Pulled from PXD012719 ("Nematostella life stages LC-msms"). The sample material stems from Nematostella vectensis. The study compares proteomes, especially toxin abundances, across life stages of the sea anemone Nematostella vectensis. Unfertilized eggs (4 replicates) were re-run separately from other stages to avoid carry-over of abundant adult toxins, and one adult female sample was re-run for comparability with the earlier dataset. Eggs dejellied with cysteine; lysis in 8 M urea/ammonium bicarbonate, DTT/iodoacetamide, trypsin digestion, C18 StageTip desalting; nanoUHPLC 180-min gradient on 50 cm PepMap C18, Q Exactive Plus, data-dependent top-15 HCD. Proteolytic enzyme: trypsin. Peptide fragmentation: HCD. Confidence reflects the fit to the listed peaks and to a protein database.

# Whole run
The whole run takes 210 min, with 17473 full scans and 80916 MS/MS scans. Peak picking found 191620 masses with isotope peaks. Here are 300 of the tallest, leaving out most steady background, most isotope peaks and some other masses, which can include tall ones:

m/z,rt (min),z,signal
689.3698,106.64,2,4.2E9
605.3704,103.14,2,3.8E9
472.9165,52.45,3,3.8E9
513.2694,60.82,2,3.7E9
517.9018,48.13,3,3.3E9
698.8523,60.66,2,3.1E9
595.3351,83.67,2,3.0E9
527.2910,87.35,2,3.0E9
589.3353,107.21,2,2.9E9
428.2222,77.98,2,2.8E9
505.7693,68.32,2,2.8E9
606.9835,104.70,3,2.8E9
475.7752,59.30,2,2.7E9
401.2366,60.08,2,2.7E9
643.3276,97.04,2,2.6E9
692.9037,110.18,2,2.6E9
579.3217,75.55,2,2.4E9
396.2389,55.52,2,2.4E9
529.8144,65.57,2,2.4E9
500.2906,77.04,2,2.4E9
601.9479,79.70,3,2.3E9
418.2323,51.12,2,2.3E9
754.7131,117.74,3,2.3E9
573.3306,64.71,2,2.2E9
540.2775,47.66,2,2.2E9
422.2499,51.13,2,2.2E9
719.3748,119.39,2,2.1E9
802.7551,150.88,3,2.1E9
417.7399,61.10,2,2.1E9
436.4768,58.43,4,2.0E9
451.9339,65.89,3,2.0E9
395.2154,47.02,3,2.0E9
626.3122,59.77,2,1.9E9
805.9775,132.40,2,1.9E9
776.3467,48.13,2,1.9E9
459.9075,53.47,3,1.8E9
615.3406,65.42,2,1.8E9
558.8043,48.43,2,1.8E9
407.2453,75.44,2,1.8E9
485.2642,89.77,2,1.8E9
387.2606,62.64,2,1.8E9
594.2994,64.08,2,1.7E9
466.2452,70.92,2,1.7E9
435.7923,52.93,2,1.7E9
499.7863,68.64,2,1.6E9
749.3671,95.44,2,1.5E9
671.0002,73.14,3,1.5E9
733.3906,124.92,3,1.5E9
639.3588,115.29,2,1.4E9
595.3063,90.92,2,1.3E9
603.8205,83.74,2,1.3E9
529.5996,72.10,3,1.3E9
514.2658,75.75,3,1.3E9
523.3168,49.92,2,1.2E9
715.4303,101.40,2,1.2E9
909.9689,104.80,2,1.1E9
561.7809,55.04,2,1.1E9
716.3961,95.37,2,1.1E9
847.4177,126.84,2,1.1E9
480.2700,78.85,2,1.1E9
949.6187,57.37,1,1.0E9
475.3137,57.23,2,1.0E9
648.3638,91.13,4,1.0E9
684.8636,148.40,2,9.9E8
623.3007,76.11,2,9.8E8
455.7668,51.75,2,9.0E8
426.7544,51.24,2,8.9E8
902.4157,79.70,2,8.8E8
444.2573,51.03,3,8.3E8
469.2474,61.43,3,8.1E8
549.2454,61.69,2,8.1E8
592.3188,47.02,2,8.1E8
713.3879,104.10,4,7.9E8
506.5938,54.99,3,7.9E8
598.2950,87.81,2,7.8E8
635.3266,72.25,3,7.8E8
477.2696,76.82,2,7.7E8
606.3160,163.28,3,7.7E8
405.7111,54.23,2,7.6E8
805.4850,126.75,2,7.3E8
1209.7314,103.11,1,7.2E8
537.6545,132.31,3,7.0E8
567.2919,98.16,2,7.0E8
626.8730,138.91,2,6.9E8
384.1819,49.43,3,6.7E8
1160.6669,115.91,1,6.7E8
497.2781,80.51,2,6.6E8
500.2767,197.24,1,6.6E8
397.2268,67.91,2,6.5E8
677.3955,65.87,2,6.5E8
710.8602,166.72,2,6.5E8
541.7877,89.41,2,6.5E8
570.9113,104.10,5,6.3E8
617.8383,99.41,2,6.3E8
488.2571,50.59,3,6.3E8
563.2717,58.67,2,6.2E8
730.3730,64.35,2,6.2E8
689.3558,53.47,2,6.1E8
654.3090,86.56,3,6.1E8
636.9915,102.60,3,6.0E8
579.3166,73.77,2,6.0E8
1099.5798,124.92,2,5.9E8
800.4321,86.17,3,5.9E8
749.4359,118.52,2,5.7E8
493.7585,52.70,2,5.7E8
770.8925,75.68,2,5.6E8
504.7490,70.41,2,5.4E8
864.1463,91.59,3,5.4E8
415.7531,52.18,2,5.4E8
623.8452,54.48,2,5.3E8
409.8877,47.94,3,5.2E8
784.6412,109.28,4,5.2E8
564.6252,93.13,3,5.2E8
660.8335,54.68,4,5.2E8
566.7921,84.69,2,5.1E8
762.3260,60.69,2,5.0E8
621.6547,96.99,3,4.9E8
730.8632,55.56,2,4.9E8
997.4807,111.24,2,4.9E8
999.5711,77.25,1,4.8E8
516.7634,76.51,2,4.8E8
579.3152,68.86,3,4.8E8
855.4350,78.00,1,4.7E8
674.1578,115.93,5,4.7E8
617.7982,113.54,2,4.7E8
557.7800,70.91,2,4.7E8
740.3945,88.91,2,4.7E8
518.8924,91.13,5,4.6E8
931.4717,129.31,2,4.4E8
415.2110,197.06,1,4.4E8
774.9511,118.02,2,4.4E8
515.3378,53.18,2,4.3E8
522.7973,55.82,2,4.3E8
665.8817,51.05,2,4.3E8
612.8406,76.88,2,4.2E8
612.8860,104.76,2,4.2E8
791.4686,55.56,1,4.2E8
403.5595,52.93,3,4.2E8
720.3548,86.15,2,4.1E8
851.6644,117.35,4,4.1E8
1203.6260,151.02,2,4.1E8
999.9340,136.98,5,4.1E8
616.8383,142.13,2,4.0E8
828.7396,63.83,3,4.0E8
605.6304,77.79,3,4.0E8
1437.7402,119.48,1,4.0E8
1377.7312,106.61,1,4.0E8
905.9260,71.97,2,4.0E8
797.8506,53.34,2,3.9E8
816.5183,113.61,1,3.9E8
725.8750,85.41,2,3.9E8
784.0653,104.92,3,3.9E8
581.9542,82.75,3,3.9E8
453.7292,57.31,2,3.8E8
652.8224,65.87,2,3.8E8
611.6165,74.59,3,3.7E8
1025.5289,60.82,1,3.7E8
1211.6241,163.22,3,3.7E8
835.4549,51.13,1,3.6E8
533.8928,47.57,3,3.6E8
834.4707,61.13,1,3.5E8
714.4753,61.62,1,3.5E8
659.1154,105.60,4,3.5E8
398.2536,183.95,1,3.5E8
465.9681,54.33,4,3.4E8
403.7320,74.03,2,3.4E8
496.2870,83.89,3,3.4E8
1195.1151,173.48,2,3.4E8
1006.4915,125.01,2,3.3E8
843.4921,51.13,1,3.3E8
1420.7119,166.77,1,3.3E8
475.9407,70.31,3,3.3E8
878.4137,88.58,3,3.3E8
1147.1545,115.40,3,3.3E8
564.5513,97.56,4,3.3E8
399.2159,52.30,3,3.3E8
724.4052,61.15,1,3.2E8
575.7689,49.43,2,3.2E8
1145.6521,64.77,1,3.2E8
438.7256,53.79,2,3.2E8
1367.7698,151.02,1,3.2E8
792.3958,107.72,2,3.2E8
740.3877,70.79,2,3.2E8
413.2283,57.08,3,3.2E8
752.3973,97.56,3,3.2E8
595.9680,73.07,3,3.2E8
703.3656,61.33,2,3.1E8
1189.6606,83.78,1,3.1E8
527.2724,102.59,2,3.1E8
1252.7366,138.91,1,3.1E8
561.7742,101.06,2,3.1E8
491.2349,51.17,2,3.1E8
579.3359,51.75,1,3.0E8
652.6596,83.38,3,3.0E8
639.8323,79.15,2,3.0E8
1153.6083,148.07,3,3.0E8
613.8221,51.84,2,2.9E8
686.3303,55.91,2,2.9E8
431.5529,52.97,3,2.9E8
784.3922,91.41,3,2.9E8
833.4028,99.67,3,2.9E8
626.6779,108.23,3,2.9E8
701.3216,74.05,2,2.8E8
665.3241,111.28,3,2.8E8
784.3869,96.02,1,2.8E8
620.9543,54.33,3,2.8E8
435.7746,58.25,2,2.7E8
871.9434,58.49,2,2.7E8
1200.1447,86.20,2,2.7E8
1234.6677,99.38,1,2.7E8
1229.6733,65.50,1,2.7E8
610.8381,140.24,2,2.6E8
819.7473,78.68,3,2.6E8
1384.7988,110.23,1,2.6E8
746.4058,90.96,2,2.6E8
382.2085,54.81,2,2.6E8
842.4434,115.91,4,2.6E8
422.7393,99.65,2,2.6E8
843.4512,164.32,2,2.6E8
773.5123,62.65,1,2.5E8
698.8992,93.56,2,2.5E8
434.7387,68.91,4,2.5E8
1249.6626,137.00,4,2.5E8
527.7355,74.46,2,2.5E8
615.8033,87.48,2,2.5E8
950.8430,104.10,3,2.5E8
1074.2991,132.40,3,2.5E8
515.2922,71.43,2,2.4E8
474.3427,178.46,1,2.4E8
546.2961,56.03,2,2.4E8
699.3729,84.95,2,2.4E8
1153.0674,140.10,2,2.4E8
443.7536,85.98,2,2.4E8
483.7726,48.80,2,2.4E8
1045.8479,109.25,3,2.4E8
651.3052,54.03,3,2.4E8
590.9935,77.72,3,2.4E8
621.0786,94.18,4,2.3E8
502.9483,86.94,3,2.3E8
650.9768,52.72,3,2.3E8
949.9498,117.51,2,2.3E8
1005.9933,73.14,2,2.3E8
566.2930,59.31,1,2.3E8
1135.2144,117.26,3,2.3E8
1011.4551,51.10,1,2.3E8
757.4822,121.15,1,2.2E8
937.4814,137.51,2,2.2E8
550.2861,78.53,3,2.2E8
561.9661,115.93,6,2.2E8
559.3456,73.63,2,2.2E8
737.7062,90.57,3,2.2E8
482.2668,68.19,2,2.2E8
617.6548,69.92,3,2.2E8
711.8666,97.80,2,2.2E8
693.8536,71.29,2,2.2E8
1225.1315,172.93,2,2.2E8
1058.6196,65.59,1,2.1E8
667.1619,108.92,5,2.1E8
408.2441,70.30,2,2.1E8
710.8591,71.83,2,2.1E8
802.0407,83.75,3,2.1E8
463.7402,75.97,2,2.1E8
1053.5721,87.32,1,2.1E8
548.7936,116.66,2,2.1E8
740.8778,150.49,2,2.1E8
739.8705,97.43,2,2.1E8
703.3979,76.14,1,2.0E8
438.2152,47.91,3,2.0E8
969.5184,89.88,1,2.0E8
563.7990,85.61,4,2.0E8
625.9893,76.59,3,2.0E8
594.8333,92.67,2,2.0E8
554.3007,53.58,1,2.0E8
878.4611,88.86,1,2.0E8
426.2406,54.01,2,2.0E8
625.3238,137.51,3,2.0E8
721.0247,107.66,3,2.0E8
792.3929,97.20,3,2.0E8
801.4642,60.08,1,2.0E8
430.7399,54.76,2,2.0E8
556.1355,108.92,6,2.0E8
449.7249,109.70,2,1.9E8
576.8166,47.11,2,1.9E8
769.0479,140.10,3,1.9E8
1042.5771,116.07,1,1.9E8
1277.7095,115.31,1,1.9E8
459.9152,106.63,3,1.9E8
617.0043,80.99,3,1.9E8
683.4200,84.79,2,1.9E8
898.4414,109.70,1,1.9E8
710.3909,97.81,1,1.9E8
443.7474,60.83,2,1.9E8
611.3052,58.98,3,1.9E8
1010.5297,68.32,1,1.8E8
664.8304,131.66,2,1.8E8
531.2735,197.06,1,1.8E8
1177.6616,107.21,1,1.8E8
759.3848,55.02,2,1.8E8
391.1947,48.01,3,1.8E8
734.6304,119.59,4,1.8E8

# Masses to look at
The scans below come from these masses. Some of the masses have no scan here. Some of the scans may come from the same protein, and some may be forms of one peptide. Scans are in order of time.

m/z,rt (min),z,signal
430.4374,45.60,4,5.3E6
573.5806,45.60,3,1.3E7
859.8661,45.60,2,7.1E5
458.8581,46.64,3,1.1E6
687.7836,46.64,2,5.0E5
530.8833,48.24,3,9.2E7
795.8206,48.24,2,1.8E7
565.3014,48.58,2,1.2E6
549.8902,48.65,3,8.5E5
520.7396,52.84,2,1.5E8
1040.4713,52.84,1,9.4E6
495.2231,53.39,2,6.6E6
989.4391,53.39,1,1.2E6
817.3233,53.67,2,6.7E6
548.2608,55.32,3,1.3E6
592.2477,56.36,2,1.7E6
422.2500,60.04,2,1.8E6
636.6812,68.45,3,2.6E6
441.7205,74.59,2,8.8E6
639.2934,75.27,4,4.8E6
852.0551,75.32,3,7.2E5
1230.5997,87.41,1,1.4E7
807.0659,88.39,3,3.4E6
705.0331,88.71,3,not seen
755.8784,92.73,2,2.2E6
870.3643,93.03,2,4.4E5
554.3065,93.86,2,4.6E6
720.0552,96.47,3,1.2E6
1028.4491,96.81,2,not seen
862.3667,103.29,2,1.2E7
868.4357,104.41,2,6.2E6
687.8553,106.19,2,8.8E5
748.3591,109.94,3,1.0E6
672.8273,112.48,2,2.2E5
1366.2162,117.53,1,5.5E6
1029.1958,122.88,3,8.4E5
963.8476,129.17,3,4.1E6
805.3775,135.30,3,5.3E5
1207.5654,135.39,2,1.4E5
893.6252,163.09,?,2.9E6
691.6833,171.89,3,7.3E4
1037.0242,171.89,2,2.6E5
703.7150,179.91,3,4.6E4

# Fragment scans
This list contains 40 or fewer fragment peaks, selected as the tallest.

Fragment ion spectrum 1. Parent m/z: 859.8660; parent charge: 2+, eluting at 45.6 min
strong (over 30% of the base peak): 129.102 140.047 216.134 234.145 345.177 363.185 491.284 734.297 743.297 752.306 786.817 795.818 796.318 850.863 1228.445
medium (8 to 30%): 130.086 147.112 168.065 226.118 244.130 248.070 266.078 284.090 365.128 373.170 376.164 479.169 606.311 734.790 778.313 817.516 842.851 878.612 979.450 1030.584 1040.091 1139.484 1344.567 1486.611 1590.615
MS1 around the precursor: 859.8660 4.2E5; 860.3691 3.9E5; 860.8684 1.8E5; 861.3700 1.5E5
Rank 1: KSC[Carbamidomethyl]GFC[Carbamidomethyl]NC[Carbamidomethyl]VDKESK, 0.99
Protein: ShKT domain-containing protein (NEMVEDRAFT_v1g238243, A7RH73)
Explained peaks:
147.112: y1 +K
234.145: y2 +S
363.185: y3 +E
491.284: y4 +K
606.311: y5 +D
979.450: y8 +NC[Carbamidomethyl]V
1139.484: y9 +C[Carbamidomethyl]
752.306: y12^2 +C[Carbamidomethyl]GF
1590.615: y13 +S
795.818: y13^2
216.134: b2 +KS
376.164: b3 +C[Carbamidomethyl]
1228.445: b10
743.297: b12^2 +KE
786.817: b13^2 +S
129.102: y1-18
130.086: y1-17
345.177: y3-18
734.297: b12-18^2
734.790: b12-17^2
778.313: b13-17^2
850.863: precursor-18^2
244.130: DK internal
248.070: SC[Carbamidomethyl] internal
365.128: C[Carbamidomethyl]GF internal
373.170: DKE internal
479.169: GFC[Carbamidomethyl]N internal
796.318: y13^2+i

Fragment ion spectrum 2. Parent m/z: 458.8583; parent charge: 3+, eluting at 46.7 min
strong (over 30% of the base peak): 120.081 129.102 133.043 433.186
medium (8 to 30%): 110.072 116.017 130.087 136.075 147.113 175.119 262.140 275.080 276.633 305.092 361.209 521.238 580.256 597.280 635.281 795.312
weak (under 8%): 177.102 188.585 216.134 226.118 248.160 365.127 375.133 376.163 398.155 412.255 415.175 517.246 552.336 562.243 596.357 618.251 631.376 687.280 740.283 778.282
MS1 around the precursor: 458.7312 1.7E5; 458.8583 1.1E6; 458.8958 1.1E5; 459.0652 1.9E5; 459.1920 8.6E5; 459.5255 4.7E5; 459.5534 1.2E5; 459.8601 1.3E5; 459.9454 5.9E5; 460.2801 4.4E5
Compared with scan 1, this peptide measures about 344.16 Da lighter. Shared peaks include that scan's b2, b3 and y1. Moved by the same mass: that scan's y5 to 262.140 (y2 here), y8 to 635.281 (y5 here), y9 to 795.312 (y6 here).
Rank 1: KSC[Carbamidomethyl]GFC[Carbamidomethyl]NC[Carbamidomethyl]VDK, 0.99
Protein: ShKT domain-containing protein (NEMVEDRAFT_v1g238243, A7RH73)
Explained peaks:
147.113: y1 +K
262.140: y2 +D
361.209: y3 +V
521.238: y4 +C[Carbamidomethyl]
635.281: y5 +N
795.312: y6 +C[Carbamidomethyl]
398.155: y6^2
216.134: b2 +KS
376.163: b3 +C[Carbamidomethyl]
188.585: b3^2
433.186: b4 +G
580.256: b5 +F
740.283: b6 +C[Carbamidomethyl]
129.102: y1-18
130.087: y1-17
618.251: y5-17
778.282: y6-17
415.175: b4-18
562.243: b5-18
275.080: C[Carbamidomethyl]N internal
305.092: SC[Carbamidomethyl]G internal
365.127: C[Carbamidomethyl]GF internal
375.133: C[Carbamidomethyl]VD internal
120.081: imm(F)
133.043: imm(C(cam))

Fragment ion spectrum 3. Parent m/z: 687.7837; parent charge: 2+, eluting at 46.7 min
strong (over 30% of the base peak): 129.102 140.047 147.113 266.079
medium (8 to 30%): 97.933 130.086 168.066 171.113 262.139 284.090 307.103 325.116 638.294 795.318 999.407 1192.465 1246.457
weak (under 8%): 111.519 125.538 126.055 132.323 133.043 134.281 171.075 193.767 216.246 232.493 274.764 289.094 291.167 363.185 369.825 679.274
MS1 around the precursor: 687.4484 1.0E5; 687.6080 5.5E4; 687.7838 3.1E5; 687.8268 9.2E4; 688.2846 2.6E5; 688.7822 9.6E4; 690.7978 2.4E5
The same neutral mass as scan 2, in a different charge state and at about the same time. Shared peaks include that scan's y1, y2 and y6.
Rank 1: KSC[Carbamidomethyl]GFC[Carbamidomethyl]NC[Carbamidomethyl]VDK, 0.99
Protein: ShKT domain-containing protein (NEMVEDRAFT_v1g238243, A7RH73)
Explained peaks:
147.113: y1 +K
262.139: y2 +D
795.318: y6
999.407: y8 +GF
1246.457: y10 +SC[Carbamidomethyl]
129.102: y1-18
130.086: y1-17
679.274: precursor-17^2
133.043: imm(C(cam))

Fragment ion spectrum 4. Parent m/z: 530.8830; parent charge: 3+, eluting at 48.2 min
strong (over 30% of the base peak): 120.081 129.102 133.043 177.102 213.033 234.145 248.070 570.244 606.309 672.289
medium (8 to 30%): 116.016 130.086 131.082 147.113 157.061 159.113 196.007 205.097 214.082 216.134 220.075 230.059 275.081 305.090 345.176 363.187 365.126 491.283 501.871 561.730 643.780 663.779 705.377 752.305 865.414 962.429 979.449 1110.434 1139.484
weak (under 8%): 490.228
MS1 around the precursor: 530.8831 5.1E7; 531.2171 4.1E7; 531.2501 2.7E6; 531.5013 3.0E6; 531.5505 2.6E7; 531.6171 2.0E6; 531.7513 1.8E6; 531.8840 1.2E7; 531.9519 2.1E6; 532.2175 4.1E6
Against scan 1, this peptide measures about 128.09 Da lighter. Recurring here: that scan's y1, y2, y3, y4, y5, y8, y9 and y12^2. Moved by the same mass: that scan's b3 to 248.070 (b2 here).
Rank 1: SC[Carbamidomethyl]GFC[Carbamidomethyl]NC[Carbamidomethyl]VDKESK, 0.99
Protein: ShKT domain-containing protein (NEMVEDRAFT_v1g238243, A7RH73)
Explained peaks:
147.113: y1 +K
234.145: y2 +S
363.187: y3 +E
491.283: y4 +K
606.309: y5 +D
705.377: y6 +V
865.414: y7 +C[Carbamidomethyl]
979.449: y8 +N
490.228: y8^2
1139.484: y9 +C[Carbamidomethyl]
570.244: y9^2
643.780: y10^2 +F
672.289: y11^2 +G
752.305: y12^2 +C[Carbamidomethyl]
501.871: y12^3
248.070: b2 +SC[Carbamidomethyl]
305.090: b3 +G
129.102: y1-18
130.086: y1-17
216.134: y2-18
345.176: y3-18
962.429: y8-17
561.730: y9-17^2
663.779: y11-17^2
230.059: b2-18
220.075: a2
177.102: GF-28 internal
205.097: GF internal
275.081: C[Carbamidomethyl]N internal
365.126: C[Carbamidomethyl]GF internal
120.081: imm(F)
133.043: imm(C(cam))

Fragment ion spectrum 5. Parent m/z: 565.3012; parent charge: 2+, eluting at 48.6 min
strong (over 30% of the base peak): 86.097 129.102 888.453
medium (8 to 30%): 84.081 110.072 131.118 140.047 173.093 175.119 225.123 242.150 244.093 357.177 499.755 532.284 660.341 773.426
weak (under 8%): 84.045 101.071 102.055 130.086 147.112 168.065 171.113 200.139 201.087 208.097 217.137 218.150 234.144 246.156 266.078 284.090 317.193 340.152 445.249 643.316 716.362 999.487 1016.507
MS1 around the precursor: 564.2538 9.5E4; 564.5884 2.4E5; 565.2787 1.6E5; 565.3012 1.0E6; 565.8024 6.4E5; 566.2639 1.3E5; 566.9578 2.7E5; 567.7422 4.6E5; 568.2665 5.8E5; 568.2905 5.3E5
Rank 1: IQDIQSQAAR, 0.99
Protein: Tudor domain-containing protein (NEMVEDRAFT_v1g246510, A7SP53)
Explained peaks:
175.119: y1 +R
246.156: y2 +A
317.193: y3 +A
445.249: y4 +Q
532.284: y5 +S
660.341: y6 +Q
773.426: y7 +I
888.453: y8 +D
1016.507: y9 +Q
242.150: b2 +IQ
357.177: b3 +D
643.316: y6-17
999.487: y9-17
499.755: y9-18^2
225.123: b2-17
340.152: b3-17
244.093: QD internal
84.045: imm(Q-17)
86.097: imm(L/I)
101.071: imm(Q)

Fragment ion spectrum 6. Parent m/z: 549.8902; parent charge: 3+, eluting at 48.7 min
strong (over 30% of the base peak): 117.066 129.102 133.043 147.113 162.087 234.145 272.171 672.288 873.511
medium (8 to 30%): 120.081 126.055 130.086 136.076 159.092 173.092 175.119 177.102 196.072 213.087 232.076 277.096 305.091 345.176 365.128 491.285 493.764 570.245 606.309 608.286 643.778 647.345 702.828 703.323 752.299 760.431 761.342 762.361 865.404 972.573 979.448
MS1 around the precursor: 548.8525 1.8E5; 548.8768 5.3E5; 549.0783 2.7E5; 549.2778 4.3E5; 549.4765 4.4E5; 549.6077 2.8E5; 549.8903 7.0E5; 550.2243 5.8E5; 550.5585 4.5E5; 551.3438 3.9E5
Compared with scan 4, the neutral mass is about 57.02 Da heavier. Recurring here: scan 4's y4, y5, y7, y8, y9^2, y10^2, y11^2 and y12^2. Shifted by that mass: that scan's b2 to 305.091.
Rank 1: [Carbamidomethyl]-SC[Carbamidomethyl]GFC[Carbamidomethyl]NC[Carbamidomethyl]VDKESK, 0.85
Protein: ShKT domain-containing protein (NEMVEDRAFT_v1g238243, A7RH73)
Explained peaks:
147.113: y1 +K
234.145: y2 +S
491.285: y4 +KE
606.309: y5 +D
865.404: y7 +C[Carbamidomethyl]V
979.448: y8 +N
570.245: y9^2 +C[Carbamidomethyl]
643.778: y10^2 +F
672.288: y11^2 +G
752.299: y12^2 +C[Carbamidomethyl]
305.091: b2 +[Carbamidomethyl]-SC[Carbamidomethyl]
129.102: y1-18
130.086: y1-17
345.176: y3-18
173.092: y3-18^2
117.066: a1
277.096: a2
365.128: C[Carbamidomethyl]GF internal
120.081: imm(F)
133.043: imm(C(cam))

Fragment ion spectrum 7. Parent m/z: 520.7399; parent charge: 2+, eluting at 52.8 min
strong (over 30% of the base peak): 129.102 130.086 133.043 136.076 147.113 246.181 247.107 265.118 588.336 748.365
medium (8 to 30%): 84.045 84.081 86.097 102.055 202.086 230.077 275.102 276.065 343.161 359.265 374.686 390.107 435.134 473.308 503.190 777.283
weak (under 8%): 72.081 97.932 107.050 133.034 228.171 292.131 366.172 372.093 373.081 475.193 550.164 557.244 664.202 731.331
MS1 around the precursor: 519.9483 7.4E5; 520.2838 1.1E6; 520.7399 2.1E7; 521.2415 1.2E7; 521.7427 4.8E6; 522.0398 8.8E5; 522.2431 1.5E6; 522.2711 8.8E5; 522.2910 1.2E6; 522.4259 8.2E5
Rank 1: EYC[Carbamidomethyl]DNLVK, 0.99
Protein: ShKT domain-containing protein (NEMVEDRAFT_v1g238243, A7RH73)
Explained peaks:
147.113: y1 +K
246.181: y2 +V
359.265: y3 +L
473.308: y4 +N
588.336: y5 +D
748.365: y6 +C[Carbamidomethyl]
374.686: y6^2
129.102: y1-18
130.086: y1-17
228.171: y2-18
366.172: y6-17^2
275.102: b2-18
435.134: b3-18
550.164: b4-18
664.202: b5-18
777.283: b6-18
102.055: a1
265.118: a2
230.077: DN internal
276.065: C[Carbamidomethyl]D internal
343.161: DNL internal
390.107: C[Carbamidomethyl]DN internal
503.190: C[Carbamidomethyl]DNL internal
72.081: imm(V)
84.045: imm(E-18)
84.081: imm(K-17)
86.097: imm(L/I)
133.043: imm(C(cam))
136.076: imm(Y)

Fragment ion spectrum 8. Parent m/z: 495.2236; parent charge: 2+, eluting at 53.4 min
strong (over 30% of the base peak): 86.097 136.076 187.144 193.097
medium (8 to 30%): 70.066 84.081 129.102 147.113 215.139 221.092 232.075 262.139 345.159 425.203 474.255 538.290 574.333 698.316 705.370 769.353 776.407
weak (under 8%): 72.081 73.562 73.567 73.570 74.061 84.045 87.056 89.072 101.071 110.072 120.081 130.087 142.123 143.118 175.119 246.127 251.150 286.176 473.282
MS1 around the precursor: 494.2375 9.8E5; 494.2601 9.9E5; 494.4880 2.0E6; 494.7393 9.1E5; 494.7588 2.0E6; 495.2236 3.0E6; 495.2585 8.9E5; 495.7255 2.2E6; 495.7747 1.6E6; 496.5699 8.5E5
Rank 1: GYAC[Carbamidomethyl]IYDK, 0.99
Protein: ShKT domain-containing protein (NEMVEDRAFT_v1g238243, A7RH73)
Explained peaks:
147.113: y1 +K
262.139: y2 +D
425.203: y3 +Y
538.290: y4 +I
698.316: y5 +C[Carbamidomethyl]
769.353: y6 +A
221.092: b2 +GY
129.102: y1-18
130.087: y1-17
193.097: a2
232.075: AC[Carbamidomethyl] internal
345.159: AC[Carbamidomethyl]I internal
84.081: imm(K-17)
86.097: imm(L/I)
136.076: imm(Y)

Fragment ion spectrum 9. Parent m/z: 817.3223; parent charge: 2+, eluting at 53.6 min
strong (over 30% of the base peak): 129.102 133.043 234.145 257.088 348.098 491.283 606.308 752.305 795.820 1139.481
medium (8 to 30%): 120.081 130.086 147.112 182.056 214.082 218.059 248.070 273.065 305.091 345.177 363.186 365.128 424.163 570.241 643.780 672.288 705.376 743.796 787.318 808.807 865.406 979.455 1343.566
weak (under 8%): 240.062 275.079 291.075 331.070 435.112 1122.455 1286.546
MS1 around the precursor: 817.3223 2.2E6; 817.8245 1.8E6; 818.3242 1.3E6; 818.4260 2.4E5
Compared with scan 6, the neutral mass is about 14.02 Da lighter. The peaks in common include that scan's y4, y5, y7, y8, y9^2, y10^2, y11^2 and y12^2. Moved by the same mass: scan 6's b2 to 291.075.
Rank 1: [Carbamyl]-SC[Carbamidomethyl]GFC[Carbamidomethyl]NC[Carbamidomethyl]VDKESK, 0.90
Protein: ShKT domain-containing protein (NEMVEDRAFT_v1g238243, A7RH73)
Explained peaks:
147.112: y1 +K
234.145: y2 +S
363.186: y3 +E
491.283: y4 +K
606.308: y5 +D
705.376: y6 +V
865.406: y7 +C[Carbamidomethyl]
979.455: y8 +N
1139.481: y9 +C[Carbamidomethyl]
570.241: y9^2
1286.546: y10 +F
643.780: y10^2
1343.566: y11 +G
672.288: y11^2
752.305: y12^2 +C[Carbamidomethyl]
291.075: b2 +[Carbamyl]-SC[Carbamidomethyl]
348.098: b3 +G
129.102: y1-18
130.086: y1-17
345.177: y3-18
1122.455: y9-17
743.796: y12-17^2
273.065: b2-18
808.807: precursor-17^2
218.059: C[Carbamidomethyl]G internal
275.079: C[Carbamidomethyl]N internal
365.128: C[Carbamidomethyl]GF internal
435.112: C[Carbamidomethyl]NC[Carbamidomethyl] internal
120.081: imm(F)
133.043: imm(C(cam))

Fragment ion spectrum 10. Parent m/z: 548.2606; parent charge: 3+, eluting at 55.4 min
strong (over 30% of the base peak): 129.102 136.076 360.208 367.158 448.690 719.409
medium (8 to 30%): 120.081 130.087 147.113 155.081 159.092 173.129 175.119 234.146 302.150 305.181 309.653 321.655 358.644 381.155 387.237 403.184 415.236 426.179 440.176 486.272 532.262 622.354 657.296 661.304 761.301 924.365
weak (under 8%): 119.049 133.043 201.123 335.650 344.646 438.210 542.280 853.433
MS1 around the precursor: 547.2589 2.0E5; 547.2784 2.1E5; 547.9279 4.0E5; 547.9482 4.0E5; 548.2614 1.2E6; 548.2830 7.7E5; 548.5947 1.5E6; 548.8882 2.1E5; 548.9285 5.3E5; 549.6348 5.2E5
Rank 1: HKGDC[Carbamidomethyl]YYPGFIASK, 0.99
Protein: Tudor domain-containing protein (NEMVEDRAFT_v1g246510, A7SP53)
Explained peaks:
147.113: y1 +K
234.146: y2 +S
305.181: y3 +A
622.354: y6 +GFI
719.409: y7 +P
360.208: y7^2
438.210: b4
761.301: b6 +C[Carbamidomethyl]Y
381.155: b6^2
924.365: b7 +Y
129.102: y1-18
130.087: y1-17
201.123: y4-17^2
155.081: PG internal
302.150: PGF internal
415.236: PGFI internal
486.272: PGFIA internal
120.081: imm(F)
133.043: imm(C(cam))
136.076: imm(Y)

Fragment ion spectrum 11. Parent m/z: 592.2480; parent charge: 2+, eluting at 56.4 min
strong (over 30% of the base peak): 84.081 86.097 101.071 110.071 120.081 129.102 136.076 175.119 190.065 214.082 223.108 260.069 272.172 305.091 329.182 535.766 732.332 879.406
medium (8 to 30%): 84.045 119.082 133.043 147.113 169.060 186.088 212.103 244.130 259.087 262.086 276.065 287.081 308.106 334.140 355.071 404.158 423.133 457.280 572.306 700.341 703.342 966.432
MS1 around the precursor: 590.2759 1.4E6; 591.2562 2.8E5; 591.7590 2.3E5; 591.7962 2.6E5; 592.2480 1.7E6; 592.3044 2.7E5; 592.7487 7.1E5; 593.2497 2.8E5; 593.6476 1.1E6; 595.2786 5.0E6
Rank 1: [Carbamidomethyl]-C[Carbamidomethyl]SFC[Carbamidomethyl]DKPNV, 0.90
Protein: ShKT domain-containing protein (NEMVEDRAFT_v1g238243, A7RH73)
Explained peaks:
329.182: y3 +PNV
457.280: y4 +K
572.306: y5 +D
732.332: y6 +C[Carbamidomethyl]
879.406: y7 +F
966.432: y8 +S
305.091: b2 +[Carbamidomethyl]-C[Carbamidomethyl]S
287.081: b2-18
190.065: a1
404.158: C[Carbamidomethyl]DK internal
423.133: FC[Carbamidomethyl]D internal
84.081: imm(K-17)
120.081: imm(F)
133.043: imm(C(cam))

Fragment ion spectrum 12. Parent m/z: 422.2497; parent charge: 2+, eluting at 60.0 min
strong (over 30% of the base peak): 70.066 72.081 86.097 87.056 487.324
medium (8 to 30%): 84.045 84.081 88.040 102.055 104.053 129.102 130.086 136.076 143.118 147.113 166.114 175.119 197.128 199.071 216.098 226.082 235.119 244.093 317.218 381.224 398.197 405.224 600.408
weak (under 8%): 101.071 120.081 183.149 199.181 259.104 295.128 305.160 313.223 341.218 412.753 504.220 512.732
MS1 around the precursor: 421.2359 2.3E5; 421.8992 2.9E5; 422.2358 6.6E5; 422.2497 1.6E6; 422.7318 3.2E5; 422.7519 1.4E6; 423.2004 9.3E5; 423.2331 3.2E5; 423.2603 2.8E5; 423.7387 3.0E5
Rank 1: NEIGLGIK, 0.98
Protein: Tudor domain-containing protein (NEMVEDRAFT_v1g246510, A7SP53)
Explained peaks:
147.113: y1 +K
317.218: y3 +GI
487.324: y5 +GL
600.408: y6 +I
244.093: b2 +NE
129.102: y1-18
130.086: y1-17
226.082: b2-18
87.056: a1
216.098: a2
341.218: IGLG internal
84.045: imm(E-18)
84.081: imm(K-17)
86.097: imm(L/I)
102.055: imm(E)

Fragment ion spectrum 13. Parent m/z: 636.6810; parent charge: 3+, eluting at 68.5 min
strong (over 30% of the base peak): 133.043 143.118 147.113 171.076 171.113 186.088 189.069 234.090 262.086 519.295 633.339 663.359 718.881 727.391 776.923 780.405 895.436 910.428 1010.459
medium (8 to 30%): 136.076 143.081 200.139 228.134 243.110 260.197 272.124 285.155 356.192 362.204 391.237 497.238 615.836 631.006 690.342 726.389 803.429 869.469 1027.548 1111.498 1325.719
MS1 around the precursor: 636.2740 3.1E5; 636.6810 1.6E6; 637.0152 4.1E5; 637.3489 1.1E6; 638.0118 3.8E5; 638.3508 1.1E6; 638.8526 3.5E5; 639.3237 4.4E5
Rank 1: AVGQVQGLQSTLHQVGGTK, 0.99
Protein: Sperm-associated antigen 16 protein (NEMVEDRAFT_v1g192584, A7SR29)
Explained peaks:
147.113: y1 +K
362.204: y4 +GGT
726.389: y7 +HQV
1027.548: y10 +STL
1325.719: y13 +GLQ
663.359: y13^2
727.391: y14^2 +Q
776.923: y15^2 +V
869.469: y17^2 +GQ
171.113: b2 +AV
228.134: b3 +G
356.192: b4 +Q
718.881: y14-17^2
143.118: a2
200.139: a3
631.006: precursor-17^3
285.155: VGQ internal

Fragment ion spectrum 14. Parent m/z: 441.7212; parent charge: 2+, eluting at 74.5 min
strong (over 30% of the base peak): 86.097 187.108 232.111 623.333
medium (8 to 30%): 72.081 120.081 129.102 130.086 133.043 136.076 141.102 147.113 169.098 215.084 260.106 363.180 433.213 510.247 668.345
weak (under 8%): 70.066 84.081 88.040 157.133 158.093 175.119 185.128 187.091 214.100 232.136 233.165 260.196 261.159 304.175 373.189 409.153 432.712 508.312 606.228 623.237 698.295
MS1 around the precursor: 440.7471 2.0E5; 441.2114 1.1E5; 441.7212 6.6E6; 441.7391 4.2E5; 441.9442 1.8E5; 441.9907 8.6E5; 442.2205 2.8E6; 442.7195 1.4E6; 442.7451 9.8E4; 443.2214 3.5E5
Rank 1: C[Carbamidomethyl]VLFMGR, 0.99
Protein: Serpin domain-containing protein (NEMVEDRAFT_v1g122048, A7SKW7)
Explained peaks:
175.119: y1 +R
363.180: y3 +MG
510.247: y4 +F
623.333: y5 +L
260.106: b2 +C[Carbamidomethyl]V
373.189: b3 +L
158.093: y1-17
133.043: a1
232.111: a2
432.712: precursor-18^2
233.165: LF-28 internal
261.159: LF internal
72.081: imm(V)
86.097: imm(L/I)
120.081: imm(F)

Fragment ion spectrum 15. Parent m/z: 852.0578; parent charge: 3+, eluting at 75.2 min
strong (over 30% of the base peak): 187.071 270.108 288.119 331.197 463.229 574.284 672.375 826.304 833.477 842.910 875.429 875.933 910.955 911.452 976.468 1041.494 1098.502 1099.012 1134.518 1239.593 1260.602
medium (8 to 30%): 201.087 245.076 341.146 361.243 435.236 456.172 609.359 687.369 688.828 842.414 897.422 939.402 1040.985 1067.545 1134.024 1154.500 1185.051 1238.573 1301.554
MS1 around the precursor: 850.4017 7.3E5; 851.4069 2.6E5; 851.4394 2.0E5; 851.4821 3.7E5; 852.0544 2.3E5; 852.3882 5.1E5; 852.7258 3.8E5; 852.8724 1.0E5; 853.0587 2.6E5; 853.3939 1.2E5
Rank 1: GETADEMATAMHWEGHKPMLPSK, 0.90
Protein: Serpin domain-containing protein (NEMVEDRAFT_v1g122048, A7SKW7)
Explained peaks:
331.197: y3 +PSK
672.375: y6 +PML
875.429: y15^2
910.955: y16^2 +A
976.468: y17^2 +M
1040.985: y18^2 +E
1098.502: y19^2 +D
1134.024: y20^2 +A
187.071: b2 +GE
288.119: b3 +T
270.108: b3-18
341.146: b4-18
456.172: b5-18
245.076: DE internal
875.933: y15^2+i
911.452: y16^2+i
1041.494: y18^2+i
1099.012: y19^2+i
1134.518: y20^2+i

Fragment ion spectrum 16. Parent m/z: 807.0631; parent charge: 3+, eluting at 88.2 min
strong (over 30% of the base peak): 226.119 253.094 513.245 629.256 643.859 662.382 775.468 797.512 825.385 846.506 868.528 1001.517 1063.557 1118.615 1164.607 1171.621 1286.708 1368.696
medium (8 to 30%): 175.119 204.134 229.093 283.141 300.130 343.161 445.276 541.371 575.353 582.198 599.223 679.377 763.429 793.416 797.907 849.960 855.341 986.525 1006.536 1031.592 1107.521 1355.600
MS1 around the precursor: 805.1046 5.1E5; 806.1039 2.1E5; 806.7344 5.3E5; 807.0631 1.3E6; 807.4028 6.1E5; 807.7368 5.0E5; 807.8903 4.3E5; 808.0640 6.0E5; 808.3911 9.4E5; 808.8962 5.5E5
Rank 1: FLHDPSQPQGFTGC[Carbamidomethyl]ALSSTIVR as its M+1 isotope, 0.65; FLHDPSQPQ[Deamidated]GFTGC[Carbamidomethyl]ALSSTIVR, 0.25
Deamidation and a 13C precursor both add about 1 Da.
Protein: Methanethiol oxidase (NEMVEDRAFT_v1g105540, A7S5L3)
Explained peaks, taking the likeliest candidate:
175.119: y1 +R
575.353: y5
662.382: y6 +S
775.468: y7 +L
846.506: y8 +A
1006.536: y9 +C[Carbamidomethyl]
1063.557: y10 +G
1164.607: y11 +T
1368.696: y13 +GF
513.245: b4
825.385: b7 +PSQ
1107.521: b10 +PQG
283.141: PQG internal

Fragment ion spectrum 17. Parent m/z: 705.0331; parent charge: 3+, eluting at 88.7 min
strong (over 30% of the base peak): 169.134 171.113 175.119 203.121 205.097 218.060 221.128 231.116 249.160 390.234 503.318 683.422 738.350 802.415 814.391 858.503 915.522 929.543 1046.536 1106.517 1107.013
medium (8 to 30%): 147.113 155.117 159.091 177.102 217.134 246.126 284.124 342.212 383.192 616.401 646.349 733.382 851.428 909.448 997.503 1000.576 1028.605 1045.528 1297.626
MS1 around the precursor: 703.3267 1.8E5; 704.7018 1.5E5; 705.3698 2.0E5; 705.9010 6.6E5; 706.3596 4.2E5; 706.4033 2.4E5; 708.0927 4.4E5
Rank 1: VMKPYNSYEAAGNAILSGVK as its M+1 isotope, 0.90
Protein: Tudor domain-containing protein (NEMVEDRAFT_v1g246510, A7SP53)
Explained peaks:
147.113: y1 +K
390.234: y4 +SGV
503.318: y5 +L
616.401: y6 +I
858.503: y9 +GNA
929.543: y10 +A
1000.576: y11 +A
231.116: b2 +VM
203.121: a2

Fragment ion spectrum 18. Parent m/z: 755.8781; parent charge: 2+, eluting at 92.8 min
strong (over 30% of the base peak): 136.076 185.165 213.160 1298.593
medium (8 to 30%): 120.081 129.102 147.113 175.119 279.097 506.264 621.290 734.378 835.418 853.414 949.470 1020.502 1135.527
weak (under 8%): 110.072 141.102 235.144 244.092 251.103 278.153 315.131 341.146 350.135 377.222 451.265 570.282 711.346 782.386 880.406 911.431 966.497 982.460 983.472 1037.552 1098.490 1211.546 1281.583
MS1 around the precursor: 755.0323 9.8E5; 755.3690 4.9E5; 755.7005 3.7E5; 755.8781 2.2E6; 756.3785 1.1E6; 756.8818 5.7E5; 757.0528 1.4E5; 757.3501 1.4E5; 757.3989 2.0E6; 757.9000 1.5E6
Rank 1: IVYDANTIDEVMK, 0.99
Protein: Tudor domain-containing protein (NEMVEDRAFT_v1g246510, A7SP53)
Explained peaks:
147.113: y1 +K
278.153: y2 +M
377.222: y3 +V
506.264: y4 +E
621.290: y5 +D
734.378: y6 +I
835.418: y7 +T
949.470: y8 +N
1020.502: y9 +A
1135.527: y10 +D
1298.593: y11 +Y
213.160: b2 +IV
129.102: y1-18
185.165: a2
251.103: YD-28 internal
279.097: YD internal
350.135: YDA internal
136.076: imm(Y)

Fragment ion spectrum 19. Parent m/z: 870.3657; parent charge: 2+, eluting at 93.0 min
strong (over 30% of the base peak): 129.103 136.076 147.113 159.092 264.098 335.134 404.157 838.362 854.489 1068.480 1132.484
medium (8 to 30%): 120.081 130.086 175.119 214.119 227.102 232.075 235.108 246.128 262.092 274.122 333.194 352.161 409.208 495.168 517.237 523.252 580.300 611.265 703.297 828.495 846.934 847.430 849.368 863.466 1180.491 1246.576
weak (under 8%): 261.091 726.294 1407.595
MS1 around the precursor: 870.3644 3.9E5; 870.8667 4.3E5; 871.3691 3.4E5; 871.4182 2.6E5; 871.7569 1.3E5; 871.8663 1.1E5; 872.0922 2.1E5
Rank 1: [Carbamyl]-GYAC[Carbamidomethyl]IYDKDM[Oxidation]MWK, 0.65; [Carbamyl]-GYAC[Carbamidomethyl]IYDKDMM[Oxidation]WK, 0.25
Positional isomers that this scan does not fully resolve.
Protein: ShKT domain-containing protein (NEMVEDRAFT_v1g238243, A7RH73)
Explained peaks, taking the likeliest candidate:
147.113: y1 +K
333.194: y2 +W
611.265: y4 +M[Oxidation]M
726.294: y5 +D
1132.484: y8 +YDK
703.297: y10^2 +C[Carbamidomethyl]I
264.098: b2 +[Carbamyl]-GY
335.134: b3 +A
495.168: b4 +C[Carbamidomethyl]
129.103: y1-18
130.086: y1-17
1068.480: y8-64
838.362: precursor-64^2
232.075: AC[Carbamidomethyl] internal
235.108: YA internal
246.128: C[Carbamidomethyl]I-28 internal
274.122: C[Carbamidomethyl]I internal
136.076: imm(Y)
159.092: imm(W)

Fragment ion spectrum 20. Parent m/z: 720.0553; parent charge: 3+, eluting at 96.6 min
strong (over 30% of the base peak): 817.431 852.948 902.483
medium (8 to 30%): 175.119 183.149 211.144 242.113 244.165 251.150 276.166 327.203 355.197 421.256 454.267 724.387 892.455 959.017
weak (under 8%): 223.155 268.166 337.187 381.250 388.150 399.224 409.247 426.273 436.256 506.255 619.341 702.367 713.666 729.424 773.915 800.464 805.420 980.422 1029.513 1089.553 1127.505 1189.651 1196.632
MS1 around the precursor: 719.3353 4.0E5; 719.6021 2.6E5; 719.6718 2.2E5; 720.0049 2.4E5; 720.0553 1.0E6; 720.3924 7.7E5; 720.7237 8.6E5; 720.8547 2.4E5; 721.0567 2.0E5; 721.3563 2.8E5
Rank 1: SGPLVASVTTRPEVVEDFVR, 0.90
Protein: Sperm-associated antigen 16 protein (NEMVEDRAFT_v1g192584, A7SR29)
Explained peaks:
175.119: y1 +R
421.256: y3 +FV
1089.553: y9
724.387: y12^2 +TTR
773.915: y13^2 +V
817.431: y14^2 +S
852.948: y15^2 +A
902.483: y16^2 +V
959.017: y17^2 +L
242.113: b3 +SGP
355.197: b4 +L
454.267: b5 +V
337.187: b4-18
436.256: b5-18
327.203: a4
426.273: a5
183.149: PL-28 internal
211.144: PL internal
268.166: GPL internal
381.250: PLVA internal

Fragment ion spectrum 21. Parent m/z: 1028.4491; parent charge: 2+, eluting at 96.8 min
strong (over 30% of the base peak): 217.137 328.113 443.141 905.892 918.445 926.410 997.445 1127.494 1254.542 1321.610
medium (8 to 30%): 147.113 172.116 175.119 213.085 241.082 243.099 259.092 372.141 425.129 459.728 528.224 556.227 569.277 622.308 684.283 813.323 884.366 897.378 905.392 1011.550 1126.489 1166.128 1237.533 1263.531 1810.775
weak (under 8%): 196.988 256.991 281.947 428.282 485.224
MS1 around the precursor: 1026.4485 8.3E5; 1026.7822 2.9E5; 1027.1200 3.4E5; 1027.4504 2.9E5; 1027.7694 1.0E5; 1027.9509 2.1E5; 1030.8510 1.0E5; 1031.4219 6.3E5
Rank 1: MIPDDDLQEAPMEC[Carbamidomethyl]YVK as its M+2 isotope, 0.90
Protein: Methanethiol oxidase (NEMVEDRAFT_v1g105540, A7S5L3)
Explained peaks:
147.113: y1 +K
569.277: y4 +C[Carbamidomethyl]YV
926.410: y7 +PME
997.445: y8 +A
1126.489: y9 +E
1254.542: y10 +Q
905.392: y15^2
1237.533: y10-17
217.137: a2
328.113: PDD internal
443.141: PDDD internal
556.227: PDDDL internal
684.283: PDDDLQ internal
905.892: y15^2+i
1127.494: y9+i

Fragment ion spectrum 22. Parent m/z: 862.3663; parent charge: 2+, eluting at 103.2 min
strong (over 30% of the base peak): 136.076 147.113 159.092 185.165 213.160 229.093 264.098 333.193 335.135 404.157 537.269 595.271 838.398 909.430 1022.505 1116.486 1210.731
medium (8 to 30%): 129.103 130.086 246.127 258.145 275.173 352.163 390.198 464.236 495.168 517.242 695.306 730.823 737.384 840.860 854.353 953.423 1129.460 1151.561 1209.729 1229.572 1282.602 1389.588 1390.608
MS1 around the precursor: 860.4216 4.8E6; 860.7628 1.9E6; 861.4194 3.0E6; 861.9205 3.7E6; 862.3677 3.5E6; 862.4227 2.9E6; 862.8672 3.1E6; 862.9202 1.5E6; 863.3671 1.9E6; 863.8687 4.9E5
Rank 1: [Carbamyl]-GYAC[Carbamidomethyl]IYDKDMMWK, 0.80
Protein: ShKT domain-containing protein (NEMVEDRAFT_v1g238243, A7RH73), if the peptide is right
Explained peaks:
147.113: y1 +K
333.193: y2 +W
464.236: y3 +M
595.271: y4 +M
838.398: y6 +KD
953.423: y7 +D
1116.486: y8 +Y
1229.572: y9 +I
695.306: y10^2 +C[Carbamidomethyl]
730.823: y11^2 +A
264.098: b2 +[Carbamyl]-GY
335.135: b3 +A
495.168: b4 +C[Carbamidomethyl]
1129.460: b9
129.103: y1-18
130.086: y1-17
136.076: imm(Y)
159.092: imm(W)

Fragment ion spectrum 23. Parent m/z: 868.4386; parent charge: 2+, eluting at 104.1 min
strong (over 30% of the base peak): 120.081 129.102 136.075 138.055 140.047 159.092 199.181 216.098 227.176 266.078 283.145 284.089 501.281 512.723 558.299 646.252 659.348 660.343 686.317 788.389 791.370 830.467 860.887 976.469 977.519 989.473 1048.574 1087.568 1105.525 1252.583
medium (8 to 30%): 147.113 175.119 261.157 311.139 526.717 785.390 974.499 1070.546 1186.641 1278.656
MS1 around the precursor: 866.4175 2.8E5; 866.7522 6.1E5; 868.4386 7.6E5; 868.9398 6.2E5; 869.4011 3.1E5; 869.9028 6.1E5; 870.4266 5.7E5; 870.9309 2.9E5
Rank 1: NTLEFNLIMAEGQQK, 0.90
Protein: Tudor domain-containing protein (NEMVEDRAFT_v1g246510, A7SP53)
Explained peaks:
147.113: y1 +K
791.370: y7
1278.656: y11
216.098: b2 +NT
129.102: y1-18
120.081: imm(F)

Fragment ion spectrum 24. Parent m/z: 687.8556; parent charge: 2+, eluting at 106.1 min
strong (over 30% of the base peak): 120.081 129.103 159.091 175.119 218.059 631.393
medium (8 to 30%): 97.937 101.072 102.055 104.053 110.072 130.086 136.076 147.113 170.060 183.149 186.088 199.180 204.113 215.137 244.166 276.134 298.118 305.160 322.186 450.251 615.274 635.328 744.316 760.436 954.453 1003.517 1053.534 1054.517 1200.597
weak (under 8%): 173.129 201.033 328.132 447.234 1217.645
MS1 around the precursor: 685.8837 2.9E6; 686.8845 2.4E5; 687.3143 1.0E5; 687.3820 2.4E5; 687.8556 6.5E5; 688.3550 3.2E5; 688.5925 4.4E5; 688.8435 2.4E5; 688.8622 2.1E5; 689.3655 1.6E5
Rank 1: C[Pyro-carbamidomethyl]AIMREPLVFR, 0.70
Protein: Serpin domain-containing protein (NEMVEDRAFT_v1g122048, A7SKW7), if the peptide is right
Explained peaks:
175.119: y1 +R
322.186: y2 +F
631.393: y5 +PLV
760.436: y6 +E
328.132: b3 +C[Pyro-carbamidomethyl]AI
615.274: b5 +MR
744.316: b6 +E
954.453: b8 +PL
1200.597: b10 +VF
305.160: y2-17
102.055: imm(E)
104.053: imm(M)
120.081: imm(F)

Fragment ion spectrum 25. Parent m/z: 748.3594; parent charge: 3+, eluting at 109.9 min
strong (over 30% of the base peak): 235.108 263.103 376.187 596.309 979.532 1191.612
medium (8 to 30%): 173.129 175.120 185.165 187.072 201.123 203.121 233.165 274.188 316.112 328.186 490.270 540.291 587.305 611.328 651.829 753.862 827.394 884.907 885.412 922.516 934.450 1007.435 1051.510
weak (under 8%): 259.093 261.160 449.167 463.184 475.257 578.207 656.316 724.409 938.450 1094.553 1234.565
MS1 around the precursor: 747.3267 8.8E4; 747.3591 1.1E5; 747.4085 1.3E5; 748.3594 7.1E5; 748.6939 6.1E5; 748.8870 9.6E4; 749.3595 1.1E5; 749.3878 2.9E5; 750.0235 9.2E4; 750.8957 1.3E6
Rank 1: DFLVDFGEEPDGPTLAHEVR, 0.99
Protein: Methanethiol oxidase (NEMVEDRAFT_v1g105540, A7S5L3)
Explained peaks:
175.120: y1 +R
274.188: y2 +V
540.291: y4 +HE
611.328: y5 +A
724.409: y6 +L
922.516: y8 +PT
979.532: y9 +G
490.270: y9^2
1094.553: y10 +D
1191.612: y11 +P
596.309: y11^2
753.862: y14^2 +GEE
827.394: y15^2 +F
884.907: y16^2 +D
934.450: y17^2 +V
263.103: b2 +DF
376.187: b3 +L
475.257: b4 +V
587.305: y11-18^2
651.829: y12-18^2
235.108: a2
187.072: GE internal
233.165: FL-28 internal
259.093: EE internal
261.160: FL internal
316.112: GEE internal
328.186: LVD internal
449.167: DFGE internal
463.184: FGEE internal
885.412: y16^2+i

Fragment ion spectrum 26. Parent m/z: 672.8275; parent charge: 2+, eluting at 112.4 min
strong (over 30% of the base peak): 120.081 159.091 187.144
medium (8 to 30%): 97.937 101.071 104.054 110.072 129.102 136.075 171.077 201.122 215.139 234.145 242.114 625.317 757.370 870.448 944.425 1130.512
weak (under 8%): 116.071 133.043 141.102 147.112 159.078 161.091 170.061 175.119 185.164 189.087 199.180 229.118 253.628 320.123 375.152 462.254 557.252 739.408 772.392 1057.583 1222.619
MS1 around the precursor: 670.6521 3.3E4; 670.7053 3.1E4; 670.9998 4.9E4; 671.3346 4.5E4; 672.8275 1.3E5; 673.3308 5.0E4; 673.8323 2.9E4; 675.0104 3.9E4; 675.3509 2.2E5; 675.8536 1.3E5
Rank 1: TLWGDFYLDSK, 0.99
Protein: Elongation factor-like 1 (NEMVEDRAFT_v1g242394, A7S2I1)
Explained peaks:
147.112: y1 +K
234.145: y2 +S
462.254: y4 +LD
625.317: y5 +Y
772.392: y6 +F
944.425: y8 +GD
1130.512: y9 +W
215.139: b2 +TL
129.102: y1-18
557.252: y9-17^2
187.144: a2
201.122: LD-28 internal
229.118: LD internal
320.123: GDF internal
120.081: imm(F)
136.075: imm(Y)
159.091: imm(W)

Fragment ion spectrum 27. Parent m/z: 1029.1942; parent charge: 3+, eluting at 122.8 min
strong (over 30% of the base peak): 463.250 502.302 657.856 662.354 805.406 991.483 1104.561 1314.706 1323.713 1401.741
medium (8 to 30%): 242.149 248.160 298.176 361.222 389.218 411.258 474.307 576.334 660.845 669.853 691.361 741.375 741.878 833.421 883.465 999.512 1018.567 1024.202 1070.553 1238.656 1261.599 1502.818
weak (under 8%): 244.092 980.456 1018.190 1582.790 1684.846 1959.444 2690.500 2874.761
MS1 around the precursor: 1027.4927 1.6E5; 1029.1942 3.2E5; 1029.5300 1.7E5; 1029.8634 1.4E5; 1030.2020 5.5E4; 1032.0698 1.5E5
Rank 1: AGLFLKPSGFGYNETTSPLLWNDLSQTK as its M+1 isotope, 0.99
Protein: Tudor domain-containing protein (NEMVEDRAFT_v1g246510, A7SP53)
Explained peaks:
248.160: y2 +TK
463.250: y4 +SQ
576.334: y5 +L
691.361: y6 +D
805.406: y7 +N
991.483: y8 +W
1104.561: y9 +L
1314.706: y11 +PL
657.856: y11^2
1401.741: y12 +S
242.149: b3 +AGL
389.218: b4 +F
502.302: b5 +L
1018.567: b10
1238.656: b12 +GY
741.375: b14^2 +NE
1582.790: b15 +T
833.421: b16-18^2
361.222: a4
474.307: a5
244.092: NE internal
298.176: SPL internal
411.258: SPLL internal
741.878: b14^2+i

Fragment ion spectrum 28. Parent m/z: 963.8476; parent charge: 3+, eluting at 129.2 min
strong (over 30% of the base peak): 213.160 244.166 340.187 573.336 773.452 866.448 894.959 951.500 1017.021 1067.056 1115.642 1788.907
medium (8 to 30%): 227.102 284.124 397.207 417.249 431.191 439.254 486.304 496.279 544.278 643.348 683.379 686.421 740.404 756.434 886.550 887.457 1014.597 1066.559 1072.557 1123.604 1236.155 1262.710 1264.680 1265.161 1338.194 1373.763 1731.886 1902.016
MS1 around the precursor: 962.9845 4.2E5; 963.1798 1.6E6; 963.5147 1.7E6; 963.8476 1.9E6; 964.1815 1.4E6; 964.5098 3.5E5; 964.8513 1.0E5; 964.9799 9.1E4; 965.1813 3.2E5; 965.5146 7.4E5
Rank 1: no confident match

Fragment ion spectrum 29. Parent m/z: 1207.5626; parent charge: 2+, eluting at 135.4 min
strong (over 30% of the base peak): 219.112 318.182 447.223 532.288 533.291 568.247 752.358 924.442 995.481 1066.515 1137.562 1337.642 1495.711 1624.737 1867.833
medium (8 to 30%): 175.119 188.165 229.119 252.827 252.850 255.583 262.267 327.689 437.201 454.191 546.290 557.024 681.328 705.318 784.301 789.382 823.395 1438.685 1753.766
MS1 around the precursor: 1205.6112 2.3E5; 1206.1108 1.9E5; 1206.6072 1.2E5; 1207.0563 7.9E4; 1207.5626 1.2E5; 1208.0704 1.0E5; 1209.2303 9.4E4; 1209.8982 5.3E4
Rank 1: AFVEVNEEGTEAAAATAAIMMMR as its M+1 isotope, 0.99
Protein: Serpin domain-containing protein (NEMVEDRAFT_v1g122048, A7SKW7)
Explained peaks:
175.119: y1 +R
437.201: y3 +MM
568.247: y4 +M
681.328: y5 +I
752.358: y6 +A
823.395: y7 +A
924.442: y8 +T
995.481: y9 +A
1066.515: y10 +A
1137.562: y11 +A
1337.642: y13 +EA
1438.685: y14 +T
1495.711: y15 +G
1624.737: y16 +E
1753.766: y17 +E
1867.833: y18 +N
219.112: b2 +AF
318.182: b3 +V
447.223: b4 +E
546.290: b5 +V
789.382: b7 +NE
229.119: VE internal

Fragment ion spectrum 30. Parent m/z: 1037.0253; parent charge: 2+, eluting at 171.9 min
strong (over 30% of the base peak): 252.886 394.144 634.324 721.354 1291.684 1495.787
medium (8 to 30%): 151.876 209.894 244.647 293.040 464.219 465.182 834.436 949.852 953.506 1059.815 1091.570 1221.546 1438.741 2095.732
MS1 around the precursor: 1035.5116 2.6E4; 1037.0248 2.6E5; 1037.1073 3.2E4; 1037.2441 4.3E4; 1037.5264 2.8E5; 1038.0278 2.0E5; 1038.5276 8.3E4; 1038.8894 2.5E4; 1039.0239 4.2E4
Rank 1: MFDALGFSLGSLLSGLAMDK, 0.99
Protein: Major facilitator superfamily associated domain-containing protein (NEMVEDRAFT_v1g239585, A7RNH1)
Explained peaks:
464.219: y4
634.324: y6 +GL
721.354: y7 +S
834.436: y8 +L
1091.570: y11 +GSL
1291.684: y13 +SL
1438.741: y14 +F
1495.787: y15 +G
394.144: b3 +MFD
465.182: b4 +A

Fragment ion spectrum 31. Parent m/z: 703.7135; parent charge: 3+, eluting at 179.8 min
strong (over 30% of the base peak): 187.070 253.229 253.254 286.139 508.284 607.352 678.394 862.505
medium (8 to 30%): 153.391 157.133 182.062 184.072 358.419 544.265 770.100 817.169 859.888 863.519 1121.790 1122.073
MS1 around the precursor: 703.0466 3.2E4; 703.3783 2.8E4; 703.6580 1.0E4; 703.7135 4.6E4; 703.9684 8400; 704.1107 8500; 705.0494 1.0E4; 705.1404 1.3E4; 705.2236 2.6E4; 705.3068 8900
Rank 1: none found

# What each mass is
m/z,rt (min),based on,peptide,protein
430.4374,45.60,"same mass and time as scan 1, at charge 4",KSC[Carbamidomethyl]GFC[Carbamidomethyl]NC[Carbamidomethyl]VDKESK,ShKT domain-containing protein (A7RH73)
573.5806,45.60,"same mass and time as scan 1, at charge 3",KSC[Carbamidomethyl]GFC[Carbamidomethyl]NC[Carbamidomethyl]VDKESK,ShKT domain-containing protein (A7RH73)
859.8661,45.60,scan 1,KSC[Carbamidomethyl]GFC[Carbamidomethyl]NC[Carbamidomethyl]VDKESK,ShKT domain-containing protein (A7RH73)
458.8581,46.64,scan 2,KSC[Carbamidomethyl]GFC[Carbamidomethyl]NC[Carbamidomethyl]VDK,ShKT domain-containing protein (A7RH73)
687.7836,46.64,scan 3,KSC[Carbamidomethyl]GFC[Carbamidomethyl]NC[Carbamidomethyl]VDK,ShKT domain-containing protein (A7RH73)
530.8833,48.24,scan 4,SC[Carbamidomethyl]GFC[Carbamidomethyl]NC[Carbamidomethyl]VDKESK,ShKT domain-containing protein (A7RH73)
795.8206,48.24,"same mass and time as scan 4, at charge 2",SC[Carbamidomethyl]GFC[Carbamidomethyl]NC[Carbamidomethyl]VDKESK,ShKT domain-containing protein (A7RH73)
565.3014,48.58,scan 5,IQDIQSQAAR,Tudor domain-containing protein (A7SP53)
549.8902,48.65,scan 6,[Carbamidomethyl]-SC[Carbamidomethyl]GFC[Carbamidomethyl]NC[Carbamidomethyl]VDKESK,ShKT domain-containing protein (A7RH73)
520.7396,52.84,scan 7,EYC[Carbamidomethyl]DNLVK,ShKT domain-containing protein (A7RH73)
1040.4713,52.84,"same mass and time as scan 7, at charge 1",EYC[Carbamidomethyl]DNLVK,ShKT domain-containing protein (A7RH73)
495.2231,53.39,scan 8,GYAC[Carbamidomethyl]IYDK,ShKT domain-containing protein (A7RH73)
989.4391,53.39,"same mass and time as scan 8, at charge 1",GYAC[Carbamidomethyl]IYDK,ShKT domain-containing protein (A7RH73)
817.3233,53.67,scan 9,[Carbamyl]-SC[Carbamidomethyl]GFC[Carbamidomethyl]NC[Carbamidomethyl]VDKESK,ShKT domain-containing protein (A7RH73)
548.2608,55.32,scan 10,HKGDC[Carbamidomethyl]YYPGFIASK,Tudor domain-containing protein (A7SP53)
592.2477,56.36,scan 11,[Carbamidomethyl]-C[Carbamidomethyl]SFC[Carbamidomethyl]DKPNV,ShKT domain-containing protein (A7RH73)
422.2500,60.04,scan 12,NEIGLGIK,Tudor domain-containing protein (A7SP53)
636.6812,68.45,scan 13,AVGQVQGLQSTLHQVGGTK,Sperm-associated antigen 16 protein (A7SR29)
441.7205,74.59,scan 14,C[Carbamidomethyl]VLFMGR,Serpin domain-containing protein (A7SKW7)
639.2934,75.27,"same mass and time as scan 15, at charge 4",GETADEMATAMHWEGHKPMLPSK,Serpin domain-containing protein (A7SKW7)
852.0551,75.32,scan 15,GETADEMATAMHWEGHKPMLPSK,Serpin domain-containing protein (A7SKW7)
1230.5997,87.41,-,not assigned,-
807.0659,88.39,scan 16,FLHDPSQPQGFTGC[Carbamidomethyl]ALSSTIVR as its M+1 isotope (uncertain),Methanethiol oxidase (A7S5L3)
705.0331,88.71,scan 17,VMKPYNSYEAAGNAILSGVK as its M+1 isotope,Tudor domain-containing protein (A7SP53)
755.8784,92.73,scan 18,IVYDANTIDEVMK,Tudor domain-containing protein (A7SP53)
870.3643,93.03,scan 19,[Carbamyl]-GYAC[Carbamidomethyl]IYDKDM[Oxidation]MWK (site uncertain),ShKT domain-containing protein (A7RH73)
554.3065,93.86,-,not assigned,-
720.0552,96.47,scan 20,SGPLVASVTTRPEVVEDFVR,Sperm-associated antigen 16 protein (A7SR29)
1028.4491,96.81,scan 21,MIPDDDLQEAPMEC[Carbamidomethyl]YVK as its M+2 isotope,Methanethiol oxidase (A7S5L3)
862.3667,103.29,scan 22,[Carbamyl]-GYAC[Carbamidomethyl]IYDKDMMWK (uncertain),"ShKT domain-containing protein (A7RH73), if the peptide is right"
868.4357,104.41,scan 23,NTLEFNLIMAEGQQK,Tudor domain-containing protein (A7SP53)
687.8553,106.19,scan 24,C[Pyro-carbamidomethyl]AIMREPLVFR (uncertain),"Serpin domain-containing protein (A7SKW7), if the peptide is right"
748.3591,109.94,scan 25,DFLVDFGEEPDGPTLAHEVR,Methanethiol oxidase (A7S5L3)
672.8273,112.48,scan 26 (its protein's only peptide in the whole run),TLWGDFYLDSK,Elongation factor-like 1 (A7S2I1) (rests on one peptide)
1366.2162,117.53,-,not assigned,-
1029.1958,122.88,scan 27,AGLFLKPSGFGYNETTSPLLWNDLSQTK as its M+1 isotope,Tudor domain-containing protein (A7SP53)
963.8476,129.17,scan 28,not assigned,-
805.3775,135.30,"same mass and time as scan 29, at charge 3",AFVEVNEEGTEAAAATAAIMMMR as its M+1 isotope,Serpin domain-containing protein (A7SKW7)
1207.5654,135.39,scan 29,AFVEVNEEGTEAAAATAAIMMMR as its M+1 isotope,Serpin domain-containing protein (A7SKW7)
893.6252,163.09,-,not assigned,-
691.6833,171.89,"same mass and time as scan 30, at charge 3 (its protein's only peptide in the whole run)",MFDALGFSLGSLLSGLAMDK,Major facilitator superfamily associated domain-containing protein (A7RNH1) (rests on one peptide)
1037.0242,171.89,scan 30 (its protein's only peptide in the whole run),MFDALGFSLGSLLSGLAMDK,Major facilitator superfamily associated domain-containing protein (A7RNH1) (rests on one peptide)
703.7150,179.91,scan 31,not assigned,-

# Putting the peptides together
- Scans 1, 2, 3, 4, 6, 7, 8, 9, 11 and 19: 7 peptides of ShKT domain-containing protein (NEMVEDRAFT_v1g238243, A7RH73). These scans cover residues 59-93 and 99-107 of its 107 residues. Scan 22 may belong here too.
- Scans 5, 10, 12, 17, 18, 23 and 27: 7 peptides of Tudor domain-containing protein (NEMVEDRAFT_v1g246510, A7SP53). These scans cover residues 645-657, 1188-1197, 1564-1578, 1824-1837, 2247-2254, 2405-2432 and 3465-3484 of its 3755 residues.
- Scans 13 and 20: 2 peptides of Sperm-associated antigen 16 protein (NEMVEDRAFT_v1g192584, A7SR29). These scans cover residues 62-81 and 218-236 of its 592 residues.
- Scans 14, 15 and 29: 3 peptides of Serpin domain-containing protein (NEMVEDRAFT_v1g122048, A7SKW7). These scans cover residues 37-59, 313-335 and 362-368 of its 374 residues. Scan 24 may belong here too.
- Scans 16, 21 and 25: 3 peptides of Methanethiol oxidase (NEMVEDRAFT_v1g105540, A7S5L3). These scans cover residues 249-270, 357-373 and 435-454 of its 466 residues.